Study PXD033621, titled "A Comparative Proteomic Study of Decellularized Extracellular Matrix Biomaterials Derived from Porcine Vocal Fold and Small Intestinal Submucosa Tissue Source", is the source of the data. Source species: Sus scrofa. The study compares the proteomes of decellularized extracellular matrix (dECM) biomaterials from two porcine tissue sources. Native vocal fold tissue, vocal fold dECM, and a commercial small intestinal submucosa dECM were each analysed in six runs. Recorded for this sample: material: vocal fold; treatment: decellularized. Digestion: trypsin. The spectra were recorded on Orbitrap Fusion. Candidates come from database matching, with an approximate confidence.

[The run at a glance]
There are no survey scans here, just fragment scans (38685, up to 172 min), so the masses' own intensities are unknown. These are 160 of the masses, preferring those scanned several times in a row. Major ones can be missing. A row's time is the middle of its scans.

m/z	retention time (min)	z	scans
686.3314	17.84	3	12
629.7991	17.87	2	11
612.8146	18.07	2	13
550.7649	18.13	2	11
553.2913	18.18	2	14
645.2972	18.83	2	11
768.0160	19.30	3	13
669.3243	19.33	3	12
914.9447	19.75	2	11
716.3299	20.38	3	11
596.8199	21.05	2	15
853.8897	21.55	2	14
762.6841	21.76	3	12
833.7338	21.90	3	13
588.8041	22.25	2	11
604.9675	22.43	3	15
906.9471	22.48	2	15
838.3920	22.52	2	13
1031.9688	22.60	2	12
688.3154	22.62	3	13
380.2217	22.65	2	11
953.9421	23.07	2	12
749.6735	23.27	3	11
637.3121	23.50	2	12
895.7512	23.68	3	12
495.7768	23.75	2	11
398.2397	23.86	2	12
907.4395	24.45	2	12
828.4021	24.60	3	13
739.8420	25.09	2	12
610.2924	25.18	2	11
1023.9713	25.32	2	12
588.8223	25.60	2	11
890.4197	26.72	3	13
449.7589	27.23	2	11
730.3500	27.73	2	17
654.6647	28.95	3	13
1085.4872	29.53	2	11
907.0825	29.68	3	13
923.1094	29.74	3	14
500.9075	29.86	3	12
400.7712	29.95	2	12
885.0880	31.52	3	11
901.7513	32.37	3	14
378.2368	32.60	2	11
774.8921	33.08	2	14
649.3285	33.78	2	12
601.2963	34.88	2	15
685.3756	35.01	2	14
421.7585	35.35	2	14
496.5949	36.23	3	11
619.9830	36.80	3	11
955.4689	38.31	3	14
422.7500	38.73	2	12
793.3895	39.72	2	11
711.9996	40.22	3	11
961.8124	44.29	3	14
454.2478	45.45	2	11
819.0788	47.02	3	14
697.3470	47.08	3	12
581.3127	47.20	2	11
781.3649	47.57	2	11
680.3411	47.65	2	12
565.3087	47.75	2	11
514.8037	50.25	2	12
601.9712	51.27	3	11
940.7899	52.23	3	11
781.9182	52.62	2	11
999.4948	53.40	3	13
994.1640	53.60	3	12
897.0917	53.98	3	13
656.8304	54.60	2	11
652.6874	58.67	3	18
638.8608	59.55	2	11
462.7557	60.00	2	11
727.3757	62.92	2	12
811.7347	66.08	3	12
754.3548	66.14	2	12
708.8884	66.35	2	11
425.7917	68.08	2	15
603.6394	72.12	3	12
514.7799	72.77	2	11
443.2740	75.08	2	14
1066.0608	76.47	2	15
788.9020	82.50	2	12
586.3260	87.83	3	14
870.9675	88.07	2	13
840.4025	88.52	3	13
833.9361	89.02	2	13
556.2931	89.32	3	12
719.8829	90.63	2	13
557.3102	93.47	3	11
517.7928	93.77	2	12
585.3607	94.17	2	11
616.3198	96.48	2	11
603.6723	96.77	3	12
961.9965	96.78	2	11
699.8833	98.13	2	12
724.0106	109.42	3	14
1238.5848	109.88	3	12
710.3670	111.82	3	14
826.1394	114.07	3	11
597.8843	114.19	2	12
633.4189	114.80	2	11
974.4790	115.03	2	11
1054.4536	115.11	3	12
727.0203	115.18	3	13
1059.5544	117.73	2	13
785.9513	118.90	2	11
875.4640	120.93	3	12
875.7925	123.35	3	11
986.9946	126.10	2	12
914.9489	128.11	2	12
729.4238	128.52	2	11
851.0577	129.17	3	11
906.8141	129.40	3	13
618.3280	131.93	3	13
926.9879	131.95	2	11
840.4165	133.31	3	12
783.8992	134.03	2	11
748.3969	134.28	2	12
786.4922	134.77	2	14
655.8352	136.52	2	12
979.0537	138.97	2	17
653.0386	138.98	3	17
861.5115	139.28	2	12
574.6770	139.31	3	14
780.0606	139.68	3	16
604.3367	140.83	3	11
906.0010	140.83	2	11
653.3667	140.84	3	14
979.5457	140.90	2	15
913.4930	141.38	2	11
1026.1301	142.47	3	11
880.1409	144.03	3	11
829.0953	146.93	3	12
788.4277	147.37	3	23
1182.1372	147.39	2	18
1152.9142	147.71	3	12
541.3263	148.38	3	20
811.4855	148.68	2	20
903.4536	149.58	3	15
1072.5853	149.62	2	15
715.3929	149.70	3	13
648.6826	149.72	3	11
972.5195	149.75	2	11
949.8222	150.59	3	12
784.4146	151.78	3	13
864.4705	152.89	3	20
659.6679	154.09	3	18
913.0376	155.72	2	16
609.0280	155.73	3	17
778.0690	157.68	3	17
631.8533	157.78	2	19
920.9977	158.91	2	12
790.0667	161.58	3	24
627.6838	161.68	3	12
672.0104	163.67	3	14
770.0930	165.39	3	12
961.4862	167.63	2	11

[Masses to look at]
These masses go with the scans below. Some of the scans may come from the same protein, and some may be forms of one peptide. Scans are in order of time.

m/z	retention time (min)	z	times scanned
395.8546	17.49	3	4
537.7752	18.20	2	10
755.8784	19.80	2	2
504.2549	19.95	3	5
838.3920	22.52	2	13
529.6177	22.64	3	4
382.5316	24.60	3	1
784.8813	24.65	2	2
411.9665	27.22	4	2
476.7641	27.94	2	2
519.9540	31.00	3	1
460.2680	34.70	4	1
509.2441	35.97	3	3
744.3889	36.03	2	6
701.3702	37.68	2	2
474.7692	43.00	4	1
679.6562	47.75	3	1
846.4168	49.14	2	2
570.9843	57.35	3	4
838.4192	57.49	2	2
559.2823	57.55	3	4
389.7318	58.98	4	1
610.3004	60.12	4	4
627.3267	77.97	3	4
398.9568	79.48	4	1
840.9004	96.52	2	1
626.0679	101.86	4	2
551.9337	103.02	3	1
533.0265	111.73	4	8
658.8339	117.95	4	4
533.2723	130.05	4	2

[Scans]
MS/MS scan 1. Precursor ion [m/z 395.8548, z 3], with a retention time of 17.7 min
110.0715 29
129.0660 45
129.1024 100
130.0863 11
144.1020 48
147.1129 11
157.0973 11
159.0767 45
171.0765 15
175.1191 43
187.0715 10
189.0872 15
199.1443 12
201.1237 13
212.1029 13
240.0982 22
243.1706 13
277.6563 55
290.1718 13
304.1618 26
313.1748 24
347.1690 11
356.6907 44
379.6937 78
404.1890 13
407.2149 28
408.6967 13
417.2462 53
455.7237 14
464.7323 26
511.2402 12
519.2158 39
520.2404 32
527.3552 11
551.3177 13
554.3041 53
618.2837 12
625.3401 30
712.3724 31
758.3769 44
Sequences that fit:
1. EQDTSAHLER (confidence 0.99)
Source protein: Myosin-1 (MYH1, Q9TV61) (or a close relative)
Fragment matches:
175.1191 → y1
304.1618 → y2
417.2462 → y3
554.3041 → y4
277.6563 → y4²⁺
625.3401 → y5
313.1748 → y5²⁺
712.3724 → y6
356.6907 → y6²⁺
407.2149 → y7²⁺
464.7323 → y8²⁺
455.7237 → y8-H2O²⁺
520.2404 → y9-NH3²⁺
240.0982 → b2-H2O
159.0767 → internal SA
171.0765 → internal TS-H2O
189.0872 → internal TS
110.0715 → imm(H)

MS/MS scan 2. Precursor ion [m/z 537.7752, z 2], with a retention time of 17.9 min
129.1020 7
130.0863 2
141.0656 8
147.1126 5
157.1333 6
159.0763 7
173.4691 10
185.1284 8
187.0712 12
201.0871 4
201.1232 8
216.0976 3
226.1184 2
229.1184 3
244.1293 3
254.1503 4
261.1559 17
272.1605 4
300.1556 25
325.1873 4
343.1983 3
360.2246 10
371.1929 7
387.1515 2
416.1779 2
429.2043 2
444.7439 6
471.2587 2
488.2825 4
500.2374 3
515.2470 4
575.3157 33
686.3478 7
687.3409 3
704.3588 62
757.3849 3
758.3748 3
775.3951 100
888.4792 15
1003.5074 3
Sequences that fit:
1. ADIAESQVNK (confidence 0.99)
Source protein: Myosin-1 (MYH1, Q9TV61) (or a close relative)
Fragment matches:
147.1126 → y1
261.1559 → y2
360.2246 → y3
488.2825 → y4
575.3157 → y5
704.3588 → y6
775.3951 → y7
888.4792 → y8
444.7439 → y8²⁺
1003.5074 → y9
187.0712 → b2
300.1556 → b3
371.1929 → b4
500.2374 → b5
129.1020 → y1-H2O
130.0863 → y1-NH3
244.1293 → y2-NH3
343.1983 → y3-NH3
471.2587 → y4-NH3
686.3478 → y6-H2O
757.3849 → y7-H2O
758.3748 → y7-NH3
159.0763 → a2
272.1605 → a3
157.1333 → internal IA-CO
185.1284 → internal IA
201.0871 → internal AE
201.1232 → internal DI-CO
216.0976 → internal SQ
229.1184 → internal DI
416.1779 → internal AESQ

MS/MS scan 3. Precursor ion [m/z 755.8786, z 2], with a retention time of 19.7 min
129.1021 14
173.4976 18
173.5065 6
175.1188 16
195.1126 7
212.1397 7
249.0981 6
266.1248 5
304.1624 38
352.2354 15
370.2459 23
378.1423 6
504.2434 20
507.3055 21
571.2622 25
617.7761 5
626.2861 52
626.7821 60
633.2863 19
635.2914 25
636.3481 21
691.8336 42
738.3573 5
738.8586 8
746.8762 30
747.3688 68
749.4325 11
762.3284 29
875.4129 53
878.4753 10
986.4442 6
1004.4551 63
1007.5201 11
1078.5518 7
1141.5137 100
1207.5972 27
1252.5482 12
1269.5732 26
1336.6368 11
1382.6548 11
Sequences that fit:
1. KLQHELEEAEER (confidence 0.99)
Source protein: Myosin-1 (MYH1, Q9TV61) (or a close relative)
Fragment matches:
175.1188 → y1
304.1624 → y2
504.2434 → y4
633.2863 → y5
762.3284 → y6
875.4129 → y7
1004.4551 → y8
1141.5137 → y9
571.2622 → y9²⁺
1269.5732 → y10
635.2914 → y10²⁺
1382.6548 → y11
691.8336 → y11²⁺
370.2459 → b3
507.3055 → b4
636.3481 → b5
749.4325 → b6
878.4753 → b7
1007.5201 → b8
1078.5518 → b9
1207.5972 → b10
1336.6368 → b11
986.4442 → y8-H2O
1252.5482 → y10-NH3
626.2861 → y10-H2O²⁺
626.7821 → y10-NH3²⁺
352.2354 → b3-H2O
746.8762 → precursor-H2O²⁺
747.3688 → precursor-NH3²⁺
266.1248 → internal QH

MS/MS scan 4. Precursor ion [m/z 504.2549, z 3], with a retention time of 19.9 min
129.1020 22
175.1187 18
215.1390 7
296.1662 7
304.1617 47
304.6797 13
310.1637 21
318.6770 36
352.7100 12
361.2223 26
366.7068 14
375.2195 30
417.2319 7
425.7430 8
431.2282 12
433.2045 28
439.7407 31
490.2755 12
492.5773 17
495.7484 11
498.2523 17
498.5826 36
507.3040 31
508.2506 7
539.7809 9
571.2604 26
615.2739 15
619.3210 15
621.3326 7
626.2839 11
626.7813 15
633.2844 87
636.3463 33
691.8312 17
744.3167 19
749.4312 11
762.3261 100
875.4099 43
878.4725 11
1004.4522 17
The same neutral mass as scan 3, in a different charge state and at about the same time. Recurring here: scan 3's y1, y2, y5, y6, y7, y8, y9²⁺ and y11²⁺.
Sequences that fit:
1. KLQHELEEAEER (confidence 0.99)
Source protein: Myosin-1 (MYH1, Q9TV61) (or a close relative)
Fragment matches:
175.1187 → y1
304.1617 → y2
433.2045 → y3
633.2844 → y5
762.3261 → y6
875.4099 → y7
1004.4522 → y8
571.2604 → y9²⁺
691.8312 → y11²⁺
507.3040 → b4
636.3463 → b5
318.6770 → b5²⁺
749.4312 → b6
375.2195 → b6²⁺
878.4725 → b7
439.7407 → b7²⁺
539.7809 → b9²⁺
615.2739 → y5-H2O
744.3167 → y6-H2O
626.2839 → y10-H2O²⁺
626.7813 → y10-NH3²⁺
490.2755 → b4-NH3
619.3210 → b5-NH3
310.1637 → b5-NH3²⁺
366.7068 → b6-NH3²⁺
431.2282 → b7-NH3²⁺
495.7484 → b8-NH3²⁺
498.2523 → precursor-H2O³⁺
498.5826 → precursor-NH3³⁺
508.2506 → internal LQHE

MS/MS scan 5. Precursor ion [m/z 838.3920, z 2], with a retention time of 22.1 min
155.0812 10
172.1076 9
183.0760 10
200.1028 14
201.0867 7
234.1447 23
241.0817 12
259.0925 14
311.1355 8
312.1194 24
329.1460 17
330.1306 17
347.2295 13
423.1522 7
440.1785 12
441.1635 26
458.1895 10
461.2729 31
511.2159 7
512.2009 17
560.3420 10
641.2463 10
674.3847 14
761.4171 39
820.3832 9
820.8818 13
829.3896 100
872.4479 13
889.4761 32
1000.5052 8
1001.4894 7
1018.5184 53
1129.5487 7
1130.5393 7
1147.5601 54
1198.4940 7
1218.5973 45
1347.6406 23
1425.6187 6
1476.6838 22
Sequences that fit:
1. QAEEAEEQSNVNLSK (confidence 0.99)
Source protein: Myosin-1 (MYH1, Q9TV61) (or a close relative)
Fragment matches:
234.1447 → y2
347.2295 → y3
461.2729 → y4
560.3420 → y5
674.3847 → y6
761.4171 → y7
889.4761 → y8
1018.5184 → y9
1147.5601 → y10
1218.5973 → y11
1347.6406 → y12
1476.6838 → y13
200.1028 → b2
329.1460 → b3
458.1895 → b4
872.4479 → y8-NH3
1000.5052 → y9-H2O
1001.4894 → y9-NH3
1129.5487 → y10-H2O
1130.5393 → y10-NH3
183.0760 → b2-NH3
311.1355 → b3-H2O
312.1194 → b3-NH3
440.1785 → b4-H2O
441.1635 → b4-NH3
511.2159 → b5-H2O
512.2009 → b5-NH3
641.2463 → b6-NH3
1198.4940 → b11-NH3
1425.6187 → b13-NH3
172.1076 → a2
829.3896 → precursor-H2O²⁺
201.0867 → internal AE
241.0817 → internal EE-H2O
259.0925 → internal EE
330.1306 → internal AEE

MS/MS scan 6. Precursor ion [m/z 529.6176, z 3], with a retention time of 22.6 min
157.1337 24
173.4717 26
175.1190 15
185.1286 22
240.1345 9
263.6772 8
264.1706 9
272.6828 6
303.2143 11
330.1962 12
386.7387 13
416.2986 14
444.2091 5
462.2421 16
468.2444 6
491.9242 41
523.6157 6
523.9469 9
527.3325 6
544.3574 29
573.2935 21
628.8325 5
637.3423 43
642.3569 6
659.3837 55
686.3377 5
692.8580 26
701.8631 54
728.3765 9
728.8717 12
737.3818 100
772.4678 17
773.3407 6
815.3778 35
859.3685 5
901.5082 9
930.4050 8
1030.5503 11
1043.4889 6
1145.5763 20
Sequences that fit:
1. IAEKDEEIDQLKR (confidence 0.99)
Source protein: Myosin-1 (MYH1, Q9TV61) (or a close relative)
Fragment matches:
175.1190 → y1
303.2143 → y2
416.2986 → y3
544.3574 → y4
272.6828 → y4²⁺
659.3837 → y5
330.1962 → y5²⁺
772.4678 → y6
386.7387 → y6²⁺
901.5082 → y7
1030.5503 → y8
1145.5763 → y9
573.2935 → y9²⁺
637.3423 → y10²⁺
701.8631 → y11²⁺
468.2444 → y11³⁺
737.3818 → y12²⁺
491.9242 → y12³⁺
185.1286 → b2
686.3377 → b6
815.3778 → b7
1043.4889 → b9
527.3325 → y4-NH3
264.1706 → y4-NH3²⁺
642.3569 → y5-NH3
628.8325 → y10-NH3²⁺
692.8580 → y11-H2O²⁺
728.3765 → y12-H2O²⁺
728.8717 → y12-NH3²⁺
157.1337 → a2
523.6157 → precursor-H2O³⁺
523.9469 → precursor-NH3³⁺
444.2091 → internal AEKD

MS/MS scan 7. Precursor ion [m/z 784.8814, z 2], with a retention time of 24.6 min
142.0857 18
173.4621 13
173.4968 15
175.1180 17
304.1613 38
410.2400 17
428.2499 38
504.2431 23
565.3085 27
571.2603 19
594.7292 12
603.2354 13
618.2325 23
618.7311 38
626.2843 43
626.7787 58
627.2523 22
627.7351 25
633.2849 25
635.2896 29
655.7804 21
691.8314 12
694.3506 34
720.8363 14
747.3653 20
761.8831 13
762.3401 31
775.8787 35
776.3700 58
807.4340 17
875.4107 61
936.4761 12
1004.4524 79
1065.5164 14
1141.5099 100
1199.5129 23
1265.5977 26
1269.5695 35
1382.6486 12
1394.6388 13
Against scan 4, this peptide measures about 58.01 Da heavier. The peaks in common include scan 4's y1, y2, y5, y7, y8, y9²⁺ and y11²⁺. Moved by the same mass: scan 4's b4 to 565.3085, b5 to 694.3506, b6 to 807.4340, b7 to 936.4761.
Sequences that fit:
1. K(cm)LQHELEEAEER (confidence 0.75)
Source protein: Myosin-1 (MYH1, Q9TV61) (or a close relative), if the peptide is right
Fragment matches:
175.1180 → y1
304.1613 → y2
504.2431 → y4
633.2849 → y5
875.4107 → y7
1004.4524 → y8
1141.5099 → y9
571.2603 → y9²⁺
1269.5695 → y10
635.2896 → y10²⁺
1382.6486 → y11
691.8314 → y11²⁺
428.2499 → b3
565.3085 → b4
694.3506 → b5
807.4340 → b6
936.4761 → b7
1065.5164 → b8
1265.5977 → b10
1394.6388 → b11
626.2843 → y10-H2O²⁺
626.7787 → y10-NH3²⁺
410.2400 → b3-H2O
775.8787 → precursor-H2O²⁺
776.3700 → precursor-NH3²⁺

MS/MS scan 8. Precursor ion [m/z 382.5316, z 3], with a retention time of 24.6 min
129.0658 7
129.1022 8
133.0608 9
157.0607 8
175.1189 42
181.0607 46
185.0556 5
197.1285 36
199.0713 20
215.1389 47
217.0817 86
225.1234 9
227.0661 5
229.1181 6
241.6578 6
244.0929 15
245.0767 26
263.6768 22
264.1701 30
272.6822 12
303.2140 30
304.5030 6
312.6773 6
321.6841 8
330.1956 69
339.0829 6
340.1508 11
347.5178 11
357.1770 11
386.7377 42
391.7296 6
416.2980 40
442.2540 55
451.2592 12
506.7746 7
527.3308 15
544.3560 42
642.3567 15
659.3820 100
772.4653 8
Against scan 6, the neutral mass is about 441.26 Da lighter. The peaks in common include that scan's y2, y3, y4, y4²⁺, y5, y5²⁺, y6 and y6²⁺. Moved by the same mass: scan 6's b6 to 245.0767 (b2 here).
Sequences that fit:
1. DEEIDQLKR (confidence 0.99)
Source protein: Myosin-1 (MYH1, Q9TV61) (or a close relative)
Fragment matches:
175.1189 → y1
303.2140 → y2
416.2980 → y3
544.3560 → y4
272.6822 → y4²⁺
659.3820 → y5
330.1956 → y5²⁺
772.4653 → y6
386.7377 → y6²⁺
451.2592 → y7²⁺
245.0767 → b2
527.3308 → y4-NH3
264.1701 → y4-NH3²⁺
642.3567 → y5-NH3
321.6841 → y5-NH3²⁺
442.2540 → y7-H2O²⁺
506.7746 → y8-H2O²⁺
227.0661 → b2-H2O
217.0817 → a2
229.1181 → internal ID
244.0929 → internal DQ
357.1770 → internal IDQ

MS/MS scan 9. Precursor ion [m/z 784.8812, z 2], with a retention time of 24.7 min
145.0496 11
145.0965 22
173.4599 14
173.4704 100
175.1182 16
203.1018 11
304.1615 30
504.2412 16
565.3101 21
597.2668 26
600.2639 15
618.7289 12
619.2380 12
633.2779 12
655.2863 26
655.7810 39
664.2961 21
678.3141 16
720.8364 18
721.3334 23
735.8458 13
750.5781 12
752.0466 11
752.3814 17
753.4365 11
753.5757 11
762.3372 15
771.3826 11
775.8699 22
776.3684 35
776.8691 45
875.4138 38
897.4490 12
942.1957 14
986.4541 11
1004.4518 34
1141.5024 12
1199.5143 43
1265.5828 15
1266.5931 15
Sequences that fit: no confident match

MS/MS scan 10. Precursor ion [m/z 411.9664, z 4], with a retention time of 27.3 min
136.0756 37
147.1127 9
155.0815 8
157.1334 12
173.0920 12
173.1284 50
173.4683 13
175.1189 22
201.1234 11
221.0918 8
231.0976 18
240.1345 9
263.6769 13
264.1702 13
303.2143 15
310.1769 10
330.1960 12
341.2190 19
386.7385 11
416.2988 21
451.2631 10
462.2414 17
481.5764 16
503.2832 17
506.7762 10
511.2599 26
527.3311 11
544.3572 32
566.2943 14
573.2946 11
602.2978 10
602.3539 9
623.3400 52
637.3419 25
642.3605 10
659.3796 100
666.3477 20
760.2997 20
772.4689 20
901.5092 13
Against scan 6, the neutral mass is about 58.01 Da heavier. The peaks in common include that scan's y3, y4, y5, y5²⁺, y6, y6²⁺, y7 and y9²⁺. Moved by the same mass, divided by the ion's charge: that scan's y10²⁺ to 666.3477, y12³⁺ to 511.2599.
Sequences that fit:
1. IAEK(cm)DEEIDQLKR (confidence 0.65)
Source protein: Myosin-1 (MYH1, Q9TV61) (or a close relative), if the peptide is right
Fragment matches:
175.1189 → y1
303.2143 → y2
416.2988 → y3
544.3572 → y4
659.3796 → y5
330.1960 → y5²⁺
772.4689 → y6
386.7385 → y6²⁺
901.5092 → y7
451.2631 → y7²⁺
573.2946 → y9²⁺
666.3477 → y10²⁺
511.2599 → y12³⁺
527.3311 → y4-NH3
264.1702 → y4-NH3²⁺
642.3605 → y5-NH3
506.7762 → y8-H2O²⁺
157.1334 → a2

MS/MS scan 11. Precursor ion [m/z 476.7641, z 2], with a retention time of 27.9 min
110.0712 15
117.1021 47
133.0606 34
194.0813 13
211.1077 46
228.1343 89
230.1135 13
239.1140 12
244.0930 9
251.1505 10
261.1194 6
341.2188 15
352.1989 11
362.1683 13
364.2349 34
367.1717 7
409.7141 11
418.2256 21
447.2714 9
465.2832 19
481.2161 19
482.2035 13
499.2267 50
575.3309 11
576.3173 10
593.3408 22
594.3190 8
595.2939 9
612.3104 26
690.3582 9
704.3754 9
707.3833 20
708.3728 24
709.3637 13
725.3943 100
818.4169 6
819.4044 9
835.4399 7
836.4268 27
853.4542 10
Sequences that fit:
1. VQLLHTQN (confidence 0.99)
Source protein: Myosin-1 (MYH1, Q9TV61) (or a close relative)
Fragment matches:
133.0606 → y1
261.1194 → y2
362.1683 → y3
499.2267 → y4
612.3104 → y5
725.3943 → y6
853.4542 → y7
228.1343 → b2
341.2188 → b3
244.0930 → y2-NH3
481.2161 → y4-H2O
482.2035 → y4-NH3
707.3833 → y6-H2O
708.3728 → y6-NH3
835.4399 → y7-H2O
836.4268 → y7-NH3
418.2256 → y7-H2O²⁺
211.1077 → b2-NH3
230.1135 → internal TQ
239.1140 → internal HT
251.1505 → internal LH
352.1989 → internal LHT
364.2349 → internal LLH
367.1717 → internal HTQ
465.2832 → internal LLHT
110.0712 → imm(H)

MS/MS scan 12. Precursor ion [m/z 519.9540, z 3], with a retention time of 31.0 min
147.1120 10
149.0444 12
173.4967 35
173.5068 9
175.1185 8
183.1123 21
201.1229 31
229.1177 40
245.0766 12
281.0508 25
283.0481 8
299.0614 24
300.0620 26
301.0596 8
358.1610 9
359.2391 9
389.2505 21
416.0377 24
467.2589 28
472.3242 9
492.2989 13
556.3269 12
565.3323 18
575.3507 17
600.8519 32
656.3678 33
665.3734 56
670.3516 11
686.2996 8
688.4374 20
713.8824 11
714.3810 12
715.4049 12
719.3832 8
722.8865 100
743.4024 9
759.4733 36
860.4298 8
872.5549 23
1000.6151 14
Sequences that fit:
1. LDEAEQLALK(cm)GGKK (confidence 0.35)
2. LDEAEQIALK(cm)GGKK (confidence 0.35)
I/L variants: identical fragment masses.
Source protein: Myosin-1 (MYH1, Q9TV61) (or a close relative), if the peptide is right
Fragment matches for the first candidate:
147.1120 → y1
389.2505 → y4
575.3507 → y5
688.4374 → y6
759.4733 → y7
872.5549 → y8
1000.6151 → y9
565.3323 → y10²⁺
600.8519 → y11²⁺
665.3734 → y12²⁺
722.8865 → y13²⁺
229.1177 → b2
358.1610 → b3
686.2996 → b6
492.2989 → y9-NH3²⁺
556.3269 → y10-H2O²⁺
656.3678 → y12-H2O²⁺
713.8824 → y13-H2O²⁺
201.1229 → a2
245.0766 → internal DE
714.3810 → y13-H2O²⁺ M+1

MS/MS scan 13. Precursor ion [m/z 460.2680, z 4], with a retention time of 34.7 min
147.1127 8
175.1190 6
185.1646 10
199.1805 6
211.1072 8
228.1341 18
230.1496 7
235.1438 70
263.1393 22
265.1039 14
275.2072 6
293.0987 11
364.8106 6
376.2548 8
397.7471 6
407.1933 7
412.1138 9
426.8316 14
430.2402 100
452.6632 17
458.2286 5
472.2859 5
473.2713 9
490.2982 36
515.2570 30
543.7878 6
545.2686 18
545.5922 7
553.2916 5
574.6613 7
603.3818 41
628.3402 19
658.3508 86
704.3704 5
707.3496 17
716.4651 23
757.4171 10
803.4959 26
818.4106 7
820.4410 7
Sequences that fit:
1. VQLLHTQNTSLINTKK (confidence 0.99)
Source protein: Myosin-1 (MYH1, Q9TV61) (or a close relative)
Fragment matches:
147.1127 → y1
275.2072 → y2
376.2548 → y3
490.2982 → y4
603.3818 → y5
716.4651 → y6
803.4959 → y7
228.1341 → b2
472.2859 → y4-H2O
473.2713 → y4-NH3
211.1072 → b2-NH3

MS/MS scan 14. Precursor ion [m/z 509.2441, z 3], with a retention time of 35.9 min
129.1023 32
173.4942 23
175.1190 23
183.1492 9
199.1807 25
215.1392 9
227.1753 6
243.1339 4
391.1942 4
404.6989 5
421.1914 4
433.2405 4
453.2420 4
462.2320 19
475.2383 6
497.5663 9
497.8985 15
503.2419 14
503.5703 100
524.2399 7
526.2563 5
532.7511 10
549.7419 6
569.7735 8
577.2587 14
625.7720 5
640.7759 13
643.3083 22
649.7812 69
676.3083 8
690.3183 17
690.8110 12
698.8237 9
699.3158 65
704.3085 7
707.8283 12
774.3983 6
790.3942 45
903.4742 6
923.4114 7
Sequences that fit:
1. KVAEQELLDASER, carrying a calcium ion in place of two protons (+37.947 Da) at an undetermined site (confidence 0.90)
Source protein: Myosin-1 (MYH1, Q9TV61) (or a close relative)
Fragment matches:
175.1190 → y1
391.1942 → y3
462.2320 → y4
577.2587 → y5
549.7419 → y9²⁺
649.7812 → y11²⁺
699.3158 → y12²⁺
475.2383 → b8²⁺
532.7511 → b9²⁺
676.3083 → b12²⁺
640.7759 → y11-H2O²⁺
524.2399 → b9-NH3²⁺
503.2419 → precursor-H2O³⁺
503.5703 → precursor-NH3³⁺
199.1807 → internal LL-CO
227.1753 → internal LL

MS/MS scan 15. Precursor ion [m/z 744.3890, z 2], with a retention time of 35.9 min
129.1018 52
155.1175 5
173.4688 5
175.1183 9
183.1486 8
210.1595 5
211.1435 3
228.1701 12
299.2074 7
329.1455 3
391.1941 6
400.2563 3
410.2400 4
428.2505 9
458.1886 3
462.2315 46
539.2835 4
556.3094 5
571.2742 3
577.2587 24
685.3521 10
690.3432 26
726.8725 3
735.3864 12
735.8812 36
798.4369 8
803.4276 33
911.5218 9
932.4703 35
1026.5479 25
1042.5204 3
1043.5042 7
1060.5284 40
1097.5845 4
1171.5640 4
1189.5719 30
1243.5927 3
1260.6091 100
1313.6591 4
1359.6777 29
Relative to scan 14, this peptide measures about 37.95 Da lighter. The peaks in common include that scan's y1, y3, y4 and y5.
Sequences that fit:
1. KVAEQELLDASER (confidence 0.99)
Source protein: Myosin-1 (MYH1, Q9TV61) (or a close relative)
Fragment matches:
175.1183 → y1
391.1941 → y3
462.2315 → y4
577.2587 → y5
690.3432 → y6
803.4276 → y7
932.4703 → y8
1060.5284 → y9
1189.5719 → y10
1260.6091 → y11
1359.6777 → y12
228.1701 → b2
299.2074 → b3
428.2505 → b4
556.3094 → b5
685.3521 → b6
798.4369 → b7
911.5218 → b8
1026.5479 → b9
1097.5845 → b10
1313.6591 → b12
1042.5204 → y9-H2O
1043.5042 → y9-NH3
1171.5640 → y10-H2O
1243.5927 → y11-NH3
210.1595 → b2-H2O
211.1435 → b2-NH3
410.2400 → b4-H2O
539.2835 → b5-NH3
400.2563 → a4
735.3864 → precursor-H2O²⁺
735.8812 → precursor-NH3²⁺
329.1455 → internal AEQ
458.1886 → internal AEQE

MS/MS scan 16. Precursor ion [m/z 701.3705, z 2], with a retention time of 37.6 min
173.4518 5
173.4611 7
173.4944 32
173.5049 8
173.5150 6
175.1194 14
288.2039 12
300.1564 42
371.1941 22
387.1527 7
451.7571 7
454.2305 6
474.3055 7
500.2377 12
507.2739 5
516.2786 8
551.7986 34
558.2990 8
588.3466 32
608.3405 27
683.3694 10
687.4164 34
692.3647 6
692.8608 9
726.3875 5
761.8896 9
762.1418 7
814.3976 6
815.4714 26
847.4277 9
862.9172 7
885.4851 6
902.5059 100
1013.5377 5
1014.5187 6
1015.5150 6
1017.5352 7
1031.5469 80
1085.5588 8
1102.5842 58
Against scan 2, this peptide measures about 327.19 Da heavier. Recurring here: that scan's b3, b4 and b5. Moved by the same mass: that scan's y1 to 474.3055 (y3 here), y2 to 588.3466 (y4 here), y3 to 687.4164 (y5 here), y4 to 815.4714 (y6 here), y5 to 902.5059 (y7 here).
Sequences that fit:
1. ADIAESQVNK(cm)LR (confidence 0.75)
Source protein: Myosin-1 (MYH1, Q9TV61) (or a close relative), if the peptide is right
Fragment matches:
175.1194 → y1
288.2039 → y2
474.3055 → y3
588.3466 → y4
687.4164 → y5
815.4714 → y6
902.5059 → y7
451.7571 → y7²⁺
1031.5469 → y8
516.2786 → y8²⁺
1102.5842 → y9
551.7986 → y9²⁺
608.3405 → y10²⁺
300.1564 → b3
371.1941 → b4
500.2377 → b5
814.3976 → b8
885.4851 → y7-NH3
1013.5377 → y8-H2O
1014.5187 → y8-NH3
507.2739 → y8-H2O²⁺
1085.5588 → y9-NH3
692.3647 → precursor-H2O²⁺
692.8608 → precursor-NH3²⁺
1015.5150 → y8-NH3 M+1

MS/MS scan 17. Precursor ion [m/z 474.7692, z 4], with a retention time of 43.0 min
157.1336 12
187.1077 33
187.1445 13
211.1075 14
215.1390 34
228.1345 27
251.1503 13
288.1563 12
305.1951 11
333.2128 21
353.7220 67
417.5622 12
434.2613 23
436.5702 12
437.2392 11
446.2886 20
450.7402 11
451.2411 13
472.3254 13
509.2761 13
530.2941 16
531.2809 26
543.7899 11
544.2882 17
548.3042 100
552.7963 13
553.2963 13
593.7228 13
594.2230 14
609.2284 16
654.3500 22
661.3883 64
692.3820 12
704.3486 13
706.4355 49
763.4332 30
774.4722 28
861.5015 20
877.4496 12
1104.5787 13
Sequences that fit:
1. VQLLHTQNTSLINTK(cm)K (confidence 0.35)
2. VQLLHTQNTSLINTKK(cm) (confidence 0.05)
Localization is not certain.
Source protein: Myosin-1 (MYH1, Q9TV61) (or a close relative), if the peptide is right
Fragment matches for the first candidate:
333.2128 → y2
434.2613 → y3
548.3042 → y4
661.3883 → y5
774.4722 → y6
861.5015 → y7
228.1345 → b2
530.2941 → y4-H2O
531.2809 → y4-NH3
211.1075 → b2-NH3
509.2761 → b9-H2O²⁺
1104.5787 → b10-H2O
552.7963 → b10-H2O²⁺
251.1503 → internal LH
288.1563 → internal TK(cm)
553.2963 → b10-H2O²⁺ M+1

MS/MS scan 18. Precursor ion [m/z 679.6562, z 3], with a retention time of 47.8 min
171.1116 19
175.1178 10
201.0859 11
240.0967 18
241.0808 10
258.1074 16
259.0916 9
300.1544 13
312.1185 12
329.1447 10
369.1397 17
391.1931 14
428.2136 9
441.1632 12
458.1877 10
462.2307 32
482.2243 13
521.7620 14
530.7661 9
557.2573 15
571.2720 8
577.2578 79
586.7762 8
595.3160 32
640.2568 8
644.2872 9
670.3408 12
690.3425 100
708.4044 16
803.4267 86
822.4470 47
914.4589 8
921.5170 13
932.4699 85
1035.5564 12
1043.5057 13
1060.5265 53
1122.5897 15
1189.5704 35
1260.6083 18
Against scan 5, this peptide measures about 361.18 Da heavier. The peaks in common include that scan's b3 and b4. Moved by the same mass: scan 5's y2 to 595.3160 (y4 here), y3 to 708.4044 (y5 here), y4 to 822.4470 (y6 here), y5 to 921.5170 (y7 here), y6 to 1035.5564 (y8 here).
Sequences that fit:
1. QAEEAEEQSNVNLSK(cm)FR (confidence 0.60)
2. QEAEAEEQSNVNLSK(cm)FR (confidence 0.10)
These differ by one swap of neighbours.
Source protein: Myosin-1 (MYH1, Q9TV61) (or a close relative), if the peptide is right
Fragment matches for the first candidate:
175.1178 → y1
595.3160 → y4
708.4044 → y5
822.4470 → y6
921.5170 → y7
1035.5564 → y8
1122.5897 → y9
690.3425 → y11²⁺
329.1447 → b3
458.1877 → b4
312.1185 → b3-NH3
441.1632 → b4-NH3
640.2568 → b6-H2O

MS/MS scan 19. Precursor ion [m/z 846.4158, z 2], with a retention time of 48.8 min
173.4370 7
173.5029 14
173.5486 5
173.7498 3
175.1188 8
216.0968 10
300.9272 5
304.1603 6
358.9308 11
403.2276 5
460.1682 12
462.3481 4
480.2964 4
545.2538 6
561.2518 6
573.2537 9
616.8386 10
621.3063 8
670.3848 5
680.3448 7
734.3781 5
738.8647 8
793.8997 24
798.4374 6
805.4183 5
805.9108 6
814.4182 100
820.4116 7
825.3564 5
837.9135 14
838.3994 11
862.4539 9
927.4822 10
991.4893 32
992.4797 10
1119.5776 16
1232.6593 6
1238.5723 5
Sequences that fit:
1. SQEDLKEQLAM(ox)VER (confidence 0.99)
Source protein: Myosin-1 (MYH1, Q9TV61)
Fragment matches:
175.1188 → y1
304.1603 → y2
403.2276 → y3
621.3063 → y5
734.3781 → y6
862.4539 → y7
991.4893 → y8
1119.5776 → y9
1232.6593 → y10
616.8386 → y10²⁺
738.8647 → y12²⁺
216.0968 → b2
460.1682 → b4
573.2537 → b5
670.3848 → y6-CH4SO
927.4822 → y8-CH4SO
793.8997 → y13-H2O²⁺
545.2538 → a5
814.4182 → precursor-CH4SO²⁺
837.9135 → precursor-NH3²⁺

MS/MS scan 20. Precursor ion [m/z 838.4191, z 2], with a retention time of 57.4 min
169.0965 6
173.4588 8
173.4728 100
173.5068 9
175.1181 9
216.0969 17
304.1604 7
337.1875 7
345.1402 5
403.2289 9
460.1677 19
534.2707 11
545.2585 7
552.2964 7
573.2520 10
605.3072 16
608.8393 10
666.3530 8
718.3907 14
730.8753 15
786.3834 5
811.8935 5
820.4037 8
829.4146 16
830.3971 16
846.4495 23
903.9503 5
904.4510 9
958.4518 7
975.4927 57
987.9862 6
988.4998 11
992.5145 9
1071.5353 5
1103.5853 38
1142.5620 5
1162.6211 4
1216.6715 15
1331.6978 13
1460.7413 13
Against scan 19, the neutral mass is about 15.99 Da lighter. Shared peaks include scan 19's b2, b4, b5, y1, y2 and y3. Moved by the same mass: that scan's y5 to 605.3072, y6 to 718.3907, y7 to 846.4495, y8 to 975.4927, y9 to 1103.5853.
Sequences that fit:
1. SQEDLKEQLAMVER (confidence 0.99)
Source protein: Myosin-1 (MYH1, Q9TV61)
Fragment matches:
175.1181 → y1
304.1604 → y2
403.2289 → y3
534.2707 → y4
605.3072 → y5
718.3907 → y6
846.4495 → y7
975.4927 → y8
1103.5853 → y9
552.2964 → y9²⁺
1216.6715 → y10
608.8393 → y10²⁺
1331.6978 → y11
666.3530 → y11²⁺
1460.7413 → y12
730.8753 → y12²⁺
216.0969 → b2
345.1402 → b3
460.1677 → b4
573.2520 → b5
958.4518 → b8
1071.5353 → b9
1142.5620 → b10
786.3834 → y13-NH3²⁺
545.2585 → a5
829.4146 → precursor-H2O²⁺

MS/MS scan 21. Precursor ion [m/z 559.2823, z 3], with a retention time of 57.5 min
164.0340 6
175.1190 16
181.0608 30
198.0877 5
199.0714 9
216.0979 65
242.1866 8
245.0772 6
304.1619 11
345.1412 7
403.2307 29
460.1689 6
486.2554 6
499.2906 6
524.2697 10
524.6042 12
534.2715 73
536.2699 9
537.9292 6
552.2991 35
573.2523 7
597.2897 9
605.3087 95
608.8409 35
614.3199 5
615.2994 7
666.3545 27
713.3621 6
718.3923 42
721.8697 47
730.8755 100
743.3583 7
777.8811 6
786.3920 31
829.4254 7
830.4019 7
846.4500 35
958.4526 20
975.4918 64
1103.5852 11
Same neutral mass as scan 20, at another charge and at about the same time. Shared peaks include that scan's y6, y7, y8, y9, y9²⁺, y10²⁺, y11²⁺ and y12²⁺.
Sequences that fit:
1. SQEDLKEQLAMVER (confidence 0.99)
Source protein: Myosin-1 (MYH1, Q9TV61)
Fragment matches:
175.1190 → y1
304.1619 → y2
403.2307 → y3
534.2715 → y4
605.3087 → y5
718.3923 → y6
846.4500 → y7
975.4918 → y8
1103.5852 → y9
552.2991 → y9²⁺
608.8409 → y10²⁺
666.3545 → y11²⁺
730.8755 → y12²⁺
216.0979 → b2
345.1412 → b3
460.1689 → b4
573.2523 → b5
958.4526 → b8
536.2699 → b9²⁺
829.4254 → y7-NH3
721.8697 → y12-H2O²⁺
786.3920 → y13-NH3²⁺
198.0877 → b2-H2O
199.0714 → b2-NH3
242.1866 → internal LK
245.0772 → internal ED
486.2554 → internal EDLK
499.2906 → internal LKEQ

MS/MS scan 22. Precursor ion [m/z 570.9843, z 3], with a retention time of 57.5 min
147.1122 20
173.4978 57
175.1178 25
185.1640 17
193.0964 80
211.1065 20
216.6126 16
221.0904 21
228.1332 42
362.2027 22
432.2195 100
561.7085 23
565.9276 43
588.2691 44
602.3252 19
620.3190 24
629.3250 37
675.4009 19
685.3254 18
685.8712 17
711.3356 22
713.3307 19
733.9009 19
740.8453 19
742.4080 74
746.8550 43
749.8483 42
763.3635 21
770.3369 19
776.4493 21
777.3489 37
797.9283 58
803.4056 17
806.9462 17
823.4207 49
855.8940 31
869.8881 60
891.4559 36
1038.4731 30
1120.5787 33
Sequences that fit:
1. VQLLHTQN(deam)TSLINTK (confidence 0.80)
2. VQLLHTQ(deam)NTSLINTK (confidence 0.15)
Localization is not certain.
Source protein: Myosin-1 (MYH1, Q9TV61) (or a close relative)
Fragment matches for the first candidate:
147.1122 → y1
362.2027 → y3
675.4009 → y6
776.4493 → y7
1120.5787 → y10
629.3250 → y11²⁺
685.8712 → y12²⁺
742.4080 → y13²⁺
228.1332 → b2
620.3190 → y11-H2O²⁺
733.9009 → y13-NH3²⁺
797.9283 → y14-NH3²⁺
211.1065 → b2-NH3

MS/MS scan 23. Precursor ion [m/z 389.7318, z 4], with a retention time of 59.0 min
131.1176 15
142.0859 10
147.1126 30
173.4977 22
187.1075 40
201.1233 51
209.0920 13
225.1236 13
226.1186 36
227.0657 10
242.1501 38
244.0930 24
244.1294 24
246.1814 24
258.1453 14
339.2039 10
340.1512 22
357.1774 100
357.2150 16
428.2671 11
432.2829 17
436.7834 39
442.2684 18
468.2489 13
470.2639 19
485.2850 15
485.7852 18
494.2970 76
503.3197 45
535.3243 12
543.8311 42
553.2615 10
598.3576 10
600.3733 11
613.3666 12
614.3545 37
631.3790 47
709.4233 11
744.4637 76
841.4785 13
Sequences that fit:
1. LQDLVDKLQAK(cm)VK (confidence 0.75)
Source protein: Myosin-1 (MYH1, Q9TV61) (or a close relative), if the peptide is right
Fragment matches:
147.1126 → y1
246.1814 → y2
432.2829 → y3
503.3197 → y4
631.3790 → y5
744.4637 → y6
436.7834 → y7²⁺
494.2970 → y8²⁺
543.8311 → y9²⁺
600.3733 → y10²⁺
242.1501 → b2
357.1774 → b3
470.2639 → b4
614.3545 → y5-NH3
428.2671 → y7-NH3²⁺
485.7852 → y8-NH3²⁺
225.1236 → b2-NH3
340.1512 → b3-NH3
442.2684 → a4
244.0930 → internal QD
244.1294 → internal DK
258.1453 → internal AK(cm)
357.2150 → internal DKL

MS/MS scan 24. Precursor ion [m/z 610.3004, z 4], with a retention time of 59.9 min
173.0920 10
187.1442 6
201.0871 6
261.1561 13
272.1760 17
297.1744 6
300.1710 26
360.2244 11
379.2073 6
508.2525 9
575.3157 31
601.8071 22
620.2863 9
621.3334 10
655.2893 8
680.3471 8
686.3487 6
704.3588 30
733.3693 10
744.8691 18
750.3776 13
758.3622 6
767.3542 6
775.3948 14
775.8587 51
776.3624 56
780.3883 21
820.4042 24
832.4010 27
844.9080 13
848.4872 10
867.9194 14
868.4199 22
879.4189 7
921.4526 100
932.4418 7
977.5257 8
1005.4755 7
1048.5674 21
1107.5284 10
Against scan 2, this peptide measures about 1363.64 Da heavier. Shared peaks include scan 2's y2, y3, y5, y6 and y7.
Sequences that fit:
1. LQHELEEAEERADIAESQVNK (confidence 0.99)
Source protein: Myosin-1 (MYH1, Q9TV61) (or a close relative)
Fragment matches:
261.1561 → y2
360.2244 → y3
575.3157 → y5
704.3588 → y6
775.3948 → y7
680.3471 → y12²⁺
744.8691 → y13²⁺
780.3883 → y14²⁺
844.9080 → y15²⁺
379.2073 → b3
508.2525 → b4
621.3334 → b5
750.3776 → b6
879.4189 → b7
775.8587 → b13²⁺
832.4010 → b14²⁺
867.9194 → b15²⁺
932.4418 → b16²⁺
686.3487 → y6-H2O
758.3622 → y7-NH3
173.0920 → internal EA-CO
201.0871 → internal EA
776.3624 → b13²⁺ M+1
868.4199 → b15²⁺ M+1

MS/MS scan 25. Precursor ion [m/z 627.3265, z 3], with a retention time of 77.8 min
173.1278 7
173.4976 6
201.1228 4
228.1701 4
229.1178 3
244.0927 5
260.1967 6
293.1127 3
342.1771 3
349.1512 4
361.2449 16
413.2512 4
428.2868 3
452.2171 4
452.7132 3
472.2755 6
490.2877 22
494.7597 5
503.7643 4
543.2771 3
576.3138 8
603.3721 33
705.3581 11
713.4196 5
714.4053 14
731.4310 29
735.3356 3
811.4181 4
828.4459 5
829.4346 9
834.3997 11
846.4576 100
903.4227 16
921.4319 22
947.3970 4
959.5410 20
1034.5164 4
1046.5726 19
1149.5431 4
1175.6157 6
Sequences that fit:
1. VKNAYEESLDQLETLK (confidence 0.99)
Source protein: Myosin-1 (MYH1, Q9TV61) (or a close relative)
Fragment matches:
260.1967 → y2
361.2449 → y3
490.2877 → y4
603.3721 → y5
731.4310 → y6
846.4576 → y7
959.5410 → y8
1046.5726 → y9
1175.6157 → y10
228.1701 → b2
413.2512 → b4
576.3138 → b5
705.3581 → b6
834.3997 → b7
921.4319 → b8
1034.5164 → b9
1149.5431 → b10
472.2755 → y4-H2O
713.4196 → y6-H2O
714.4053 → y6-NH3
828.4459 → y7-H2O
829.4346 → y7-NH3
903.4227 → b8-H2O
452.2171 → b8-H2O²⁺
173.1278 → internal SL-CO
201.1228 → internal SL
229.1178 → internal LD
244.0927 → internal DQ
293.1127 → internal YE
349.1512 → internal NAY

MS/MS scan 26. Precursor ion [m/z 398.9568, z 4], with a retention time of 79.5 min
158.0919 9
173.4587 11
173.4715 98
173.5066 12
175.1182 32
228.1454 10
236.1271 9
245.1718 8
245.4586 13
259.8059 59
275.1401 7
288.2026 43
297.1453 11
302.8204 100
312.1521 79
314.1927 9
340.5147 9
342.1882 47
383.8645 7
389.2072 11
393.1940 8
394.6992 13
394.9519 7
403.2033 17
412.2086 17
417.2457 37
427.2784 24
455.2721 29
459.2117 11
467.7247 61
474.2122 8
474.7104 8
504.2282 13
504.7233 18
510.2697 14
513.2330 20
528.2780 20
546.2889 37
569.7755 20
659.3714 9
Sequences that fit:
1. RANLLQAEIEELR and a calcium ion in place of two protons (+37.947 Da), position not fixed by the fragments (confidence 0.90)
Source protein: Myosin-1 (MYH1, Q9TV61) (or a close relative)
Fragment matches:
175.1182 → y1
288.2026 → y2
417.2457 → y3
546.2889 → y4
659.3714 → y5
513.2330 → y8²⁺
569.7755 → y9²⁺
228.1454 → b2
342.1882 → b3
455.2721 → b4
467.7247 → b8²⁺
158.0919 → y1-NH3
528.2780 → y4-H2O
504.2282 → y8-H2O²⁺
504.7233 → y8-NH3²⁺
459.2117 → b8-NH3²⁺
314.1927 → a3
427.2784 → a4
394.6992 → precursor-NH3⁴⁺
394.9519 → precursor-NH3⁴⁺ M+1

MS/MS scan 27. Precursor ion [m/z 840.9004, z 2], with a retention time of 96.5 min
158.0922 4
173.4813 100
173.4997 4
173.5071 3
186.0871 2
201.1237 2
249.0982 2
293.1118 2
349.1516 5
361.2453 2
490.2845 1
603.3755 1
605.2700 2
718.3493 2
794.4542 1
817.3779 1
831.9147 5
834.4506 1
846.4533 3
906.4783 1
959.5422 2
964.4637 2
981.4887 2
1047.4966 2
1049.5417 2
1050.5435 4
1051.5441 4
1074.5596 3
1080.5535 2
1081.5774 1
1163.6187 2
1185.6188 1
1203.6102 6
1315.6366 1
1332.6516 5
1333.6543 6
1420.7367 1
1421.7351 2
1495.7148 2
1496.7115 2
Compared with scan 25, the neutral mass is about 199.17 Da lighter. Recurring here: that scan's y3, y4, y5, y7 and y8.
Sequences that fit:
1. NAYEES(fo)LDQLETLK (confidence 0.90)
Source protein: Myosin-1 (MYH1, Q9TV61) (or a close relative)
Fragment matches:
361.2453 → y3
490.2845 → y4
603.3755 → y5
846.4533 → y7
959.5422 → y8
1074.5596 → y9
1203.6102 → y10
1332.6516 → y11
1495.7148 → y12
186.0871 → b2
349.1516 → b3
1185.6188 → y10-H2O
1315.6366 → y11-NH3
158.0922 → a2
1333.6543 → y11 M+1
1496.7115 → y12 M+1

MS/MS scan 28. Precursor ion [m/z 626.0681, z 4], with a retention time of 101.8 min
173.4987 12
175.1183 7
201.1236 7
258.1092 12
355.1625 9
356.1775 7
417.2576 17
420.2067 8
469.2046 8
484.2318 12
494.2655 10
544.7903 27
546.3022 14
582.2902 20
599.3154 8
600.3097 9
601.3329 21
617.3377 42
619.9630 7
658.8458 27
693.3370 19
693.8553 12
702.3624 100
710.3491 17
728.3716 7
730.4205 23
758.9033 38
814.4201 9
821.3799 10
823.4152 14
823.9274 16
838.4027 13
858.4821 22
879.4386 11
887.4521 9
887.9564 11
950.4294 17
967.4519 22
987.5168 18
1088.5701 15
Sequences that fit:
1. EN(deam)KNLQQEISDLTEQIAEGGKR (confidence 0.75)
2. ENKN(deam)LQQEISDLTEQIAEGGKR (confidence 0.20)
Localization is not certain.
Source protein: Myosin-1 (MYH1, Q9TV61) (or a close relative)
Fragment matches for the first candidate:
175.1183 → y1
417.2576 → y4
546.3022 → y5
617.3377 → y6
730.4205 → y7
858.4821 → y8
987.5168 → y9
494.2655 → y9²⁺
1088.5701 → y10
544.7903 → y10²⁺
601.3329 → y11²⁺
658.8458 → y12²⁺
702.3624 → y13²⁺
758.9033 → y14²⁺
823.4152 → y15²⁺
887.4521 → y16²⁺
693.8553 → y13-NH3²⁺
814.4201 → y15-H2O²⁺
355.1625 → b3-H2O
469.2046 → b4-H2O
582.2902 → b5-H2O
710.3491 → b6-H2O
838.4027 → b7-H2O
967.4519 → b8-H2O
484.2318 → b8-H2O²⁺
201.1236 → internal IS
258.1092 → internal QE
887.9564 → y16²⁺ M+1

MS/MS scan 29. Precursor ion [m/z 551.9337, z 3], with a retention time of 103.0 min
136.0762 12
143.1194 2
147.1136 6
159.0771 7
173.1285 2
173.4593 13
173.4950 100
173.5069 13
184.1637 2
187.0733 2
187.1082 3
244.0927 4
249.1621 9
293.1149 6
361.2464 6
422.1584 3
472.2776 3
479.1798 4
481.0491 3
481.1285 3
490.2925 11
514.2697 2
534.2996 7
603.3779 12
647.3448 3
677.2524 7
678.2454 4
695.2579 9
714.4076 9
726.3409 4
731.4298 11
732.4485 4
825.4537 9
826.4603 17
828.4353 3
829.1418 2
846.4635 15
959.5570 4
Compared with scan 27, the neutral mass is about 27.01 Da lighter. Shared peaks include scan 27's y3, y4, y5, y7 and y8.
Sequences that fit:
1. N(deam)AYEESLDQLETLK (confidence 0.98)
Source protein: Myosin-1 (MYH1, Q9TV61) (or a close relative)
Fragment matches:
147.1136 → y1
361.2464 → y3
490.2925 → y4
603.3779 → y5
731.4298 → y6
846.4635 → y7
959.5570 → y8
187.0733 → b2
479.1798 → b4
695.2579 → b6
472.2776 → y4-H2O
714.4076 → y6-NH3
677.2524 → b6-H2O
159.0771 → a2
422.1584 → internal YEE
136.0762 → imm(Y)

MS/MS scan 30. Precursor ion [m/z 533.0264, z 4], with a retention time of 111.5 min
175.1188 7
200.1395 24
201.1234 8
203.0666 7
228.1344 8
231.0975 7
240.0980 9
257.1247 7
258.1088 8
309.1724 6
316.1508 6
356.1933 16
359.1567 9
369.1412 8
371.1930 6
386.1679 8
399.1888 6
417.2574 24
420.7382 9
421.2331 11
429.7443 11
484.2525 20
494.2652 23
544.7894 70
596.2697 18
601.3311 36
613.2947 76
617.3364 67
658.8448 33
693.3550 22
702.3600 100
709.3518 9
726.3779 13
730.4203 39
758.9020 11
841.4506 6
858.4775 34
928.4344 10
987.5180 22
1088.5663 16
Sequences that fit:
1. NLQQEISDLTEQIAEGGKR (confidence 0.99)
Source protein: Myosin-1 (MYH1, Q9TV61) (or a close relative)
Fragment matches:
175.1188 → y1
417.2574 → y4
617.3364 → y6
309.1724 → y6²⁺
730.4203 → y7
858.4775 → y8
429.7443 → y8²⁺
987.5180 → y9
494.2652 → y9²⁺
1088.5663 → y10
544.7894 → y10²⁺
601.3311 → y11²⁺
658.8448 → y12²⁺
702.3600 → y13²⁺
758.9020 → y14²⁺
228.1344 → b2
356.1933 → b3
484.2525 → b4
613.2947 → b5
726.3779 → b6
928.4344 → b8
841.4506 → y8-NH3
420.7382 → y8-H2O²⁺
421.2331 → y8-NH3²⁺
693.3550 → y13-H2O²⁺
596.2697 → b5-NH3
709.3518 → b6-NH3
200.1395 → a2
201.1234 → internal IS
203.0666 → internal SD
231.0975 → internal TE
240.0980 → internal QE-H2O
257.1247 → internal QQ
258.1088 → internal QE
316.1508 → internal ISD
359.1567 → internal TEQ
371.1930 → internal QEI
386.1679 → internal QQE

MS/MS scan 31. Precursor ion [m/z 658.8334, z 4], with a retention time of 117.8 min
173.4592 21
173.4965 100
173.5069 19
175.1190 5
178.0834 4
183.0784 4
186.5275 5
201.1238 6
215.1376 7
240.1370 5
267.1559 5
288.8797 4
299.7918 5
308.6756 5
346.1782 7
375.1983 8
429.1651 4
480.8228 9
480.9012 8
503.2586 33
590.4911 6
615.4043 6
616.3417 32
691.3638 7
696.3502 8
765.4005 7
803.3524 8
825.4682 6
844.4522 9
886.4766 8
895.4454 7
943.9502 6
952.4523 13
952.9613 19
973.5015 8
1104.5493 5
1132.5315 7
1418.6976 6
Sequences that fit:
1. K(cm)KLETDISQIQGEMEDIIQEAR (confidence 0.20)
2. KK(cm)LETDISQIQGEMEDIIQEAR (confidence 0.15)
Localization is not certain.
Source protein: Myosin-1 (MYH1, Q9TV61), if the peptide is right
Fragment matches for the first candidate:
175.1190 → y1
375.1983 → y3
503.2586 → y4
616.3417 → y5
308.6756 → y5²⁺
844.4522 → y7
1104.5493 → y9
952.4523 → b16²⁺
691.3638 → b12-H2O²⁺
943.9502 → b16-NH3²⁺
952.9613 → b16²⁺ M+1

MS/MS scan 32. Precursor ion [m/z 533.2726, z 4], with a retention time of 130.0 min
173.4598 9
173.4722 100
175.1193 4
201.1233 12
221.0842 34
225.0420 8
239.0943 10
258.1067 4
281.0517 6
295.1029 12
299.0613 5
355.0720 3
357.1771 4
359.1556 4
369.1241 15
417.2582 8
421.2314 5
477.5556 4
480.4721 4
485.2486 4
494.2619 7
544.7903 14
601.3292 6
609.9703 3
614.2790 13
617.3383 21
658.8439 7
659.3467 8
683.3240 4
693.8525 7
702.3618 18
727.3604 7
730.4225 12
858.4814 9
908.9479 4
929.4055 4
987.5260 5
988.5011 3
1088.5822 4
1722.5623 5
Against scan 30, this peptide measures about 0.98 Da heavier. The peaks in common include that scan's y8, y9, y9²⁺, y10, y10²⁺, y11²⁺, y12²⁺ and y13²⁺. Shifted by that mass: scan 30's b3 to 357.1771, b5 to 614.2790, b6 to 727.3604.
Sequences that fit:
1. N(deam)LQQEISDLTEQIAEGGKR (confidence 0.85)
2. NLQ(deam)QEISDLTEQIAEGGKR (confidence 0.10)
Localization is not certain.
Source protein: Myosin-1 (MYH1, Q9TV61) (or a close relative)
Fragment matches for the first candidate:
175.1193 → y1
417.2582 → y4
617.3383 → y6
730.4225 → y7
858.4814 → y8
987.5260 → y9
494.2619 → y9²⁺
1088.5822 → y10
544.7903 → y10²⁺
601.3292 → y11²⁺
658.8439 → y12²⁺
702.3618 → y13²⁺
357.1771 → b3
614.2790 → b5
727.3604 → b6
421.2314 → y8-NH3²⁺
693.8525 → y13-NH3²⁺
201.1233 → a2
258.1067 → internal QE
359.1556 → internal TEQ
659.3467 → y12²⁺ M+1

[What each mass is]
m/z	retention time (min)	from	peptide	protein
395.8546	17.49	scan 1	EQDTSAHLER	MYH1 (or a close relative)
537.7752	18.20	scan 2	ADIAESQVNK	MYH1 (or a close relative)
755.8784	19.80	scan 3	KLQHELEEAEER	MYH1 (or a close relative)
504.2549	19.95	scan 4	KLQHELEEAEER	MYH1 (or a close relative)
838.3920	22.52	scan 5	QAEEAEEQSNVNLSK	MYH1 (or a close relative)
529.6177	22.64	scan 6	IAEKDEEIDQLKR	MYH1 (or a close relative)
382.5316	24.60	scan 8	DEEIDQLKR	MYH1 (or a close relative)
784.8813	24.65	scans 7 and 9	K(cm)LQHELEEAEER (uncertain)	MYH1 (or a close relative), if the peptide is right
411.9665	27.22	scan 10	IAEK(cm)DEEIDQLKR (uncertain)	MYH1 (or a close relative), if the peptide is right
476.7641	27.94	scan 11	VQLLHTQN	MYH1 (or a close relative)
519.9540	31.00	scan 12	LDEAEQLALK(cm)GGKK (only a guess)	MYH1 (or a close relative), if the peptide is right
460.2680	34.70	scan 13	VQLLHTQNTSLINTKK	MYH1 (or a close relative)
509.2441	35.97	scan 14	KVAEQELLDASER with a calcium ion in place of two protons (+37.947 Da) (unlocalised)	MYH1 (or a close relative)
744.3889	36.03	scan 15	KVAEQELLDASER	MYH1 (or a close relative)
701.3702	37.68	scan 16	ADIAESQVNK(cm)LR (uncertain)	MYH1 (or a close relative), if the peptide is right
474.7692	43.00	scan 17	VQLLHTQNTSLINTK(cm)K (only a guess)	MYH1 (or a close relative), if the peptide is right
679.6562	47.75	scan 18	QAEEAEEQSNVNLSK(cm)FR (uncertain)	MYH1 (or a close relative), if the peptide is right
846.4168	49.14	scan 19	SQEDLKEQLAM(ox)VER	MYH1
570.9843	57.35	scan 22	VQLLHTQN(deam)TSLINTK (site uncertain)	MYH1 (or a close relative)
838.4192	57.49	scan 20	SQEDLKEQLAMVER	MYH1
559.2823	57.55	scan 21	SQEDLKEQLAMVER	MYH1
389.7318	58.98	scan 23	LQDLVDKLQAK(cm)VK (uncertain)	MYH1 (or a close relative), if the peptide is right
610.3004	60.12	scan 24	LQHELEEAEERADIAESQVNK	MYH1 (or a close relative)
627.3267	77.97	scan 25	VKNAYEESLDQLETLK	MYH1 (or a close relative)
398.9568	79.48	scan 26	RANLLQAEIEELR + a calcium ion in place of two protons (+37.947 Da) (site open)	MYH1 (or a close relative)
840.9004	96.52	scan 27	NAYEES(fo)LDQLETLK	MYH1 (or a close relative)
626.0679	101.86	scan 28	EN(deam)KNLQQEISDLTEQIAEGGKR (site uncertain)	MYH1 (or a close relative)
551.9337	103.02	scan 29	N(deam)AYEESLDQLETLK	MYH1 (or a close relative)
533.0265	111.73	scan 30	NLQQEISDLTEQIAEGGKR	MYH1 (or a close relative)
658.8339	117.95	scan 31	K(cm)KLETDISQIQGEMEDIIQEAR (only a guess)	MYH1, if the peptide is right
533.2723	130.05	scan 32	N(deam)LQQEISDLTEQIAEGGKR (site uncertain)	MYH1 (or a close relative)

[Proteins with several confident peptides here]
- Scans 1, 2, 3, 4, 5, 6, 8, 11, 13, 14, 15, 19, 20, 21, 22, 24, 25, 26, 27, 28, 29, 30 and 32: 17 peptides of Myosin-1 (MYH1, Q9TV61). These scans cover residues 1488-1503, 1505-1526, 1580-1592, 1667-1693, 1704-1732, 1776-1785, 1885-1899 and 1902-1923 of its 1939 residues. 16 of the peptides could also come from a close relative. Scans 7, 10, 12, 16, 17, 18, 23 and 31 may belong here too.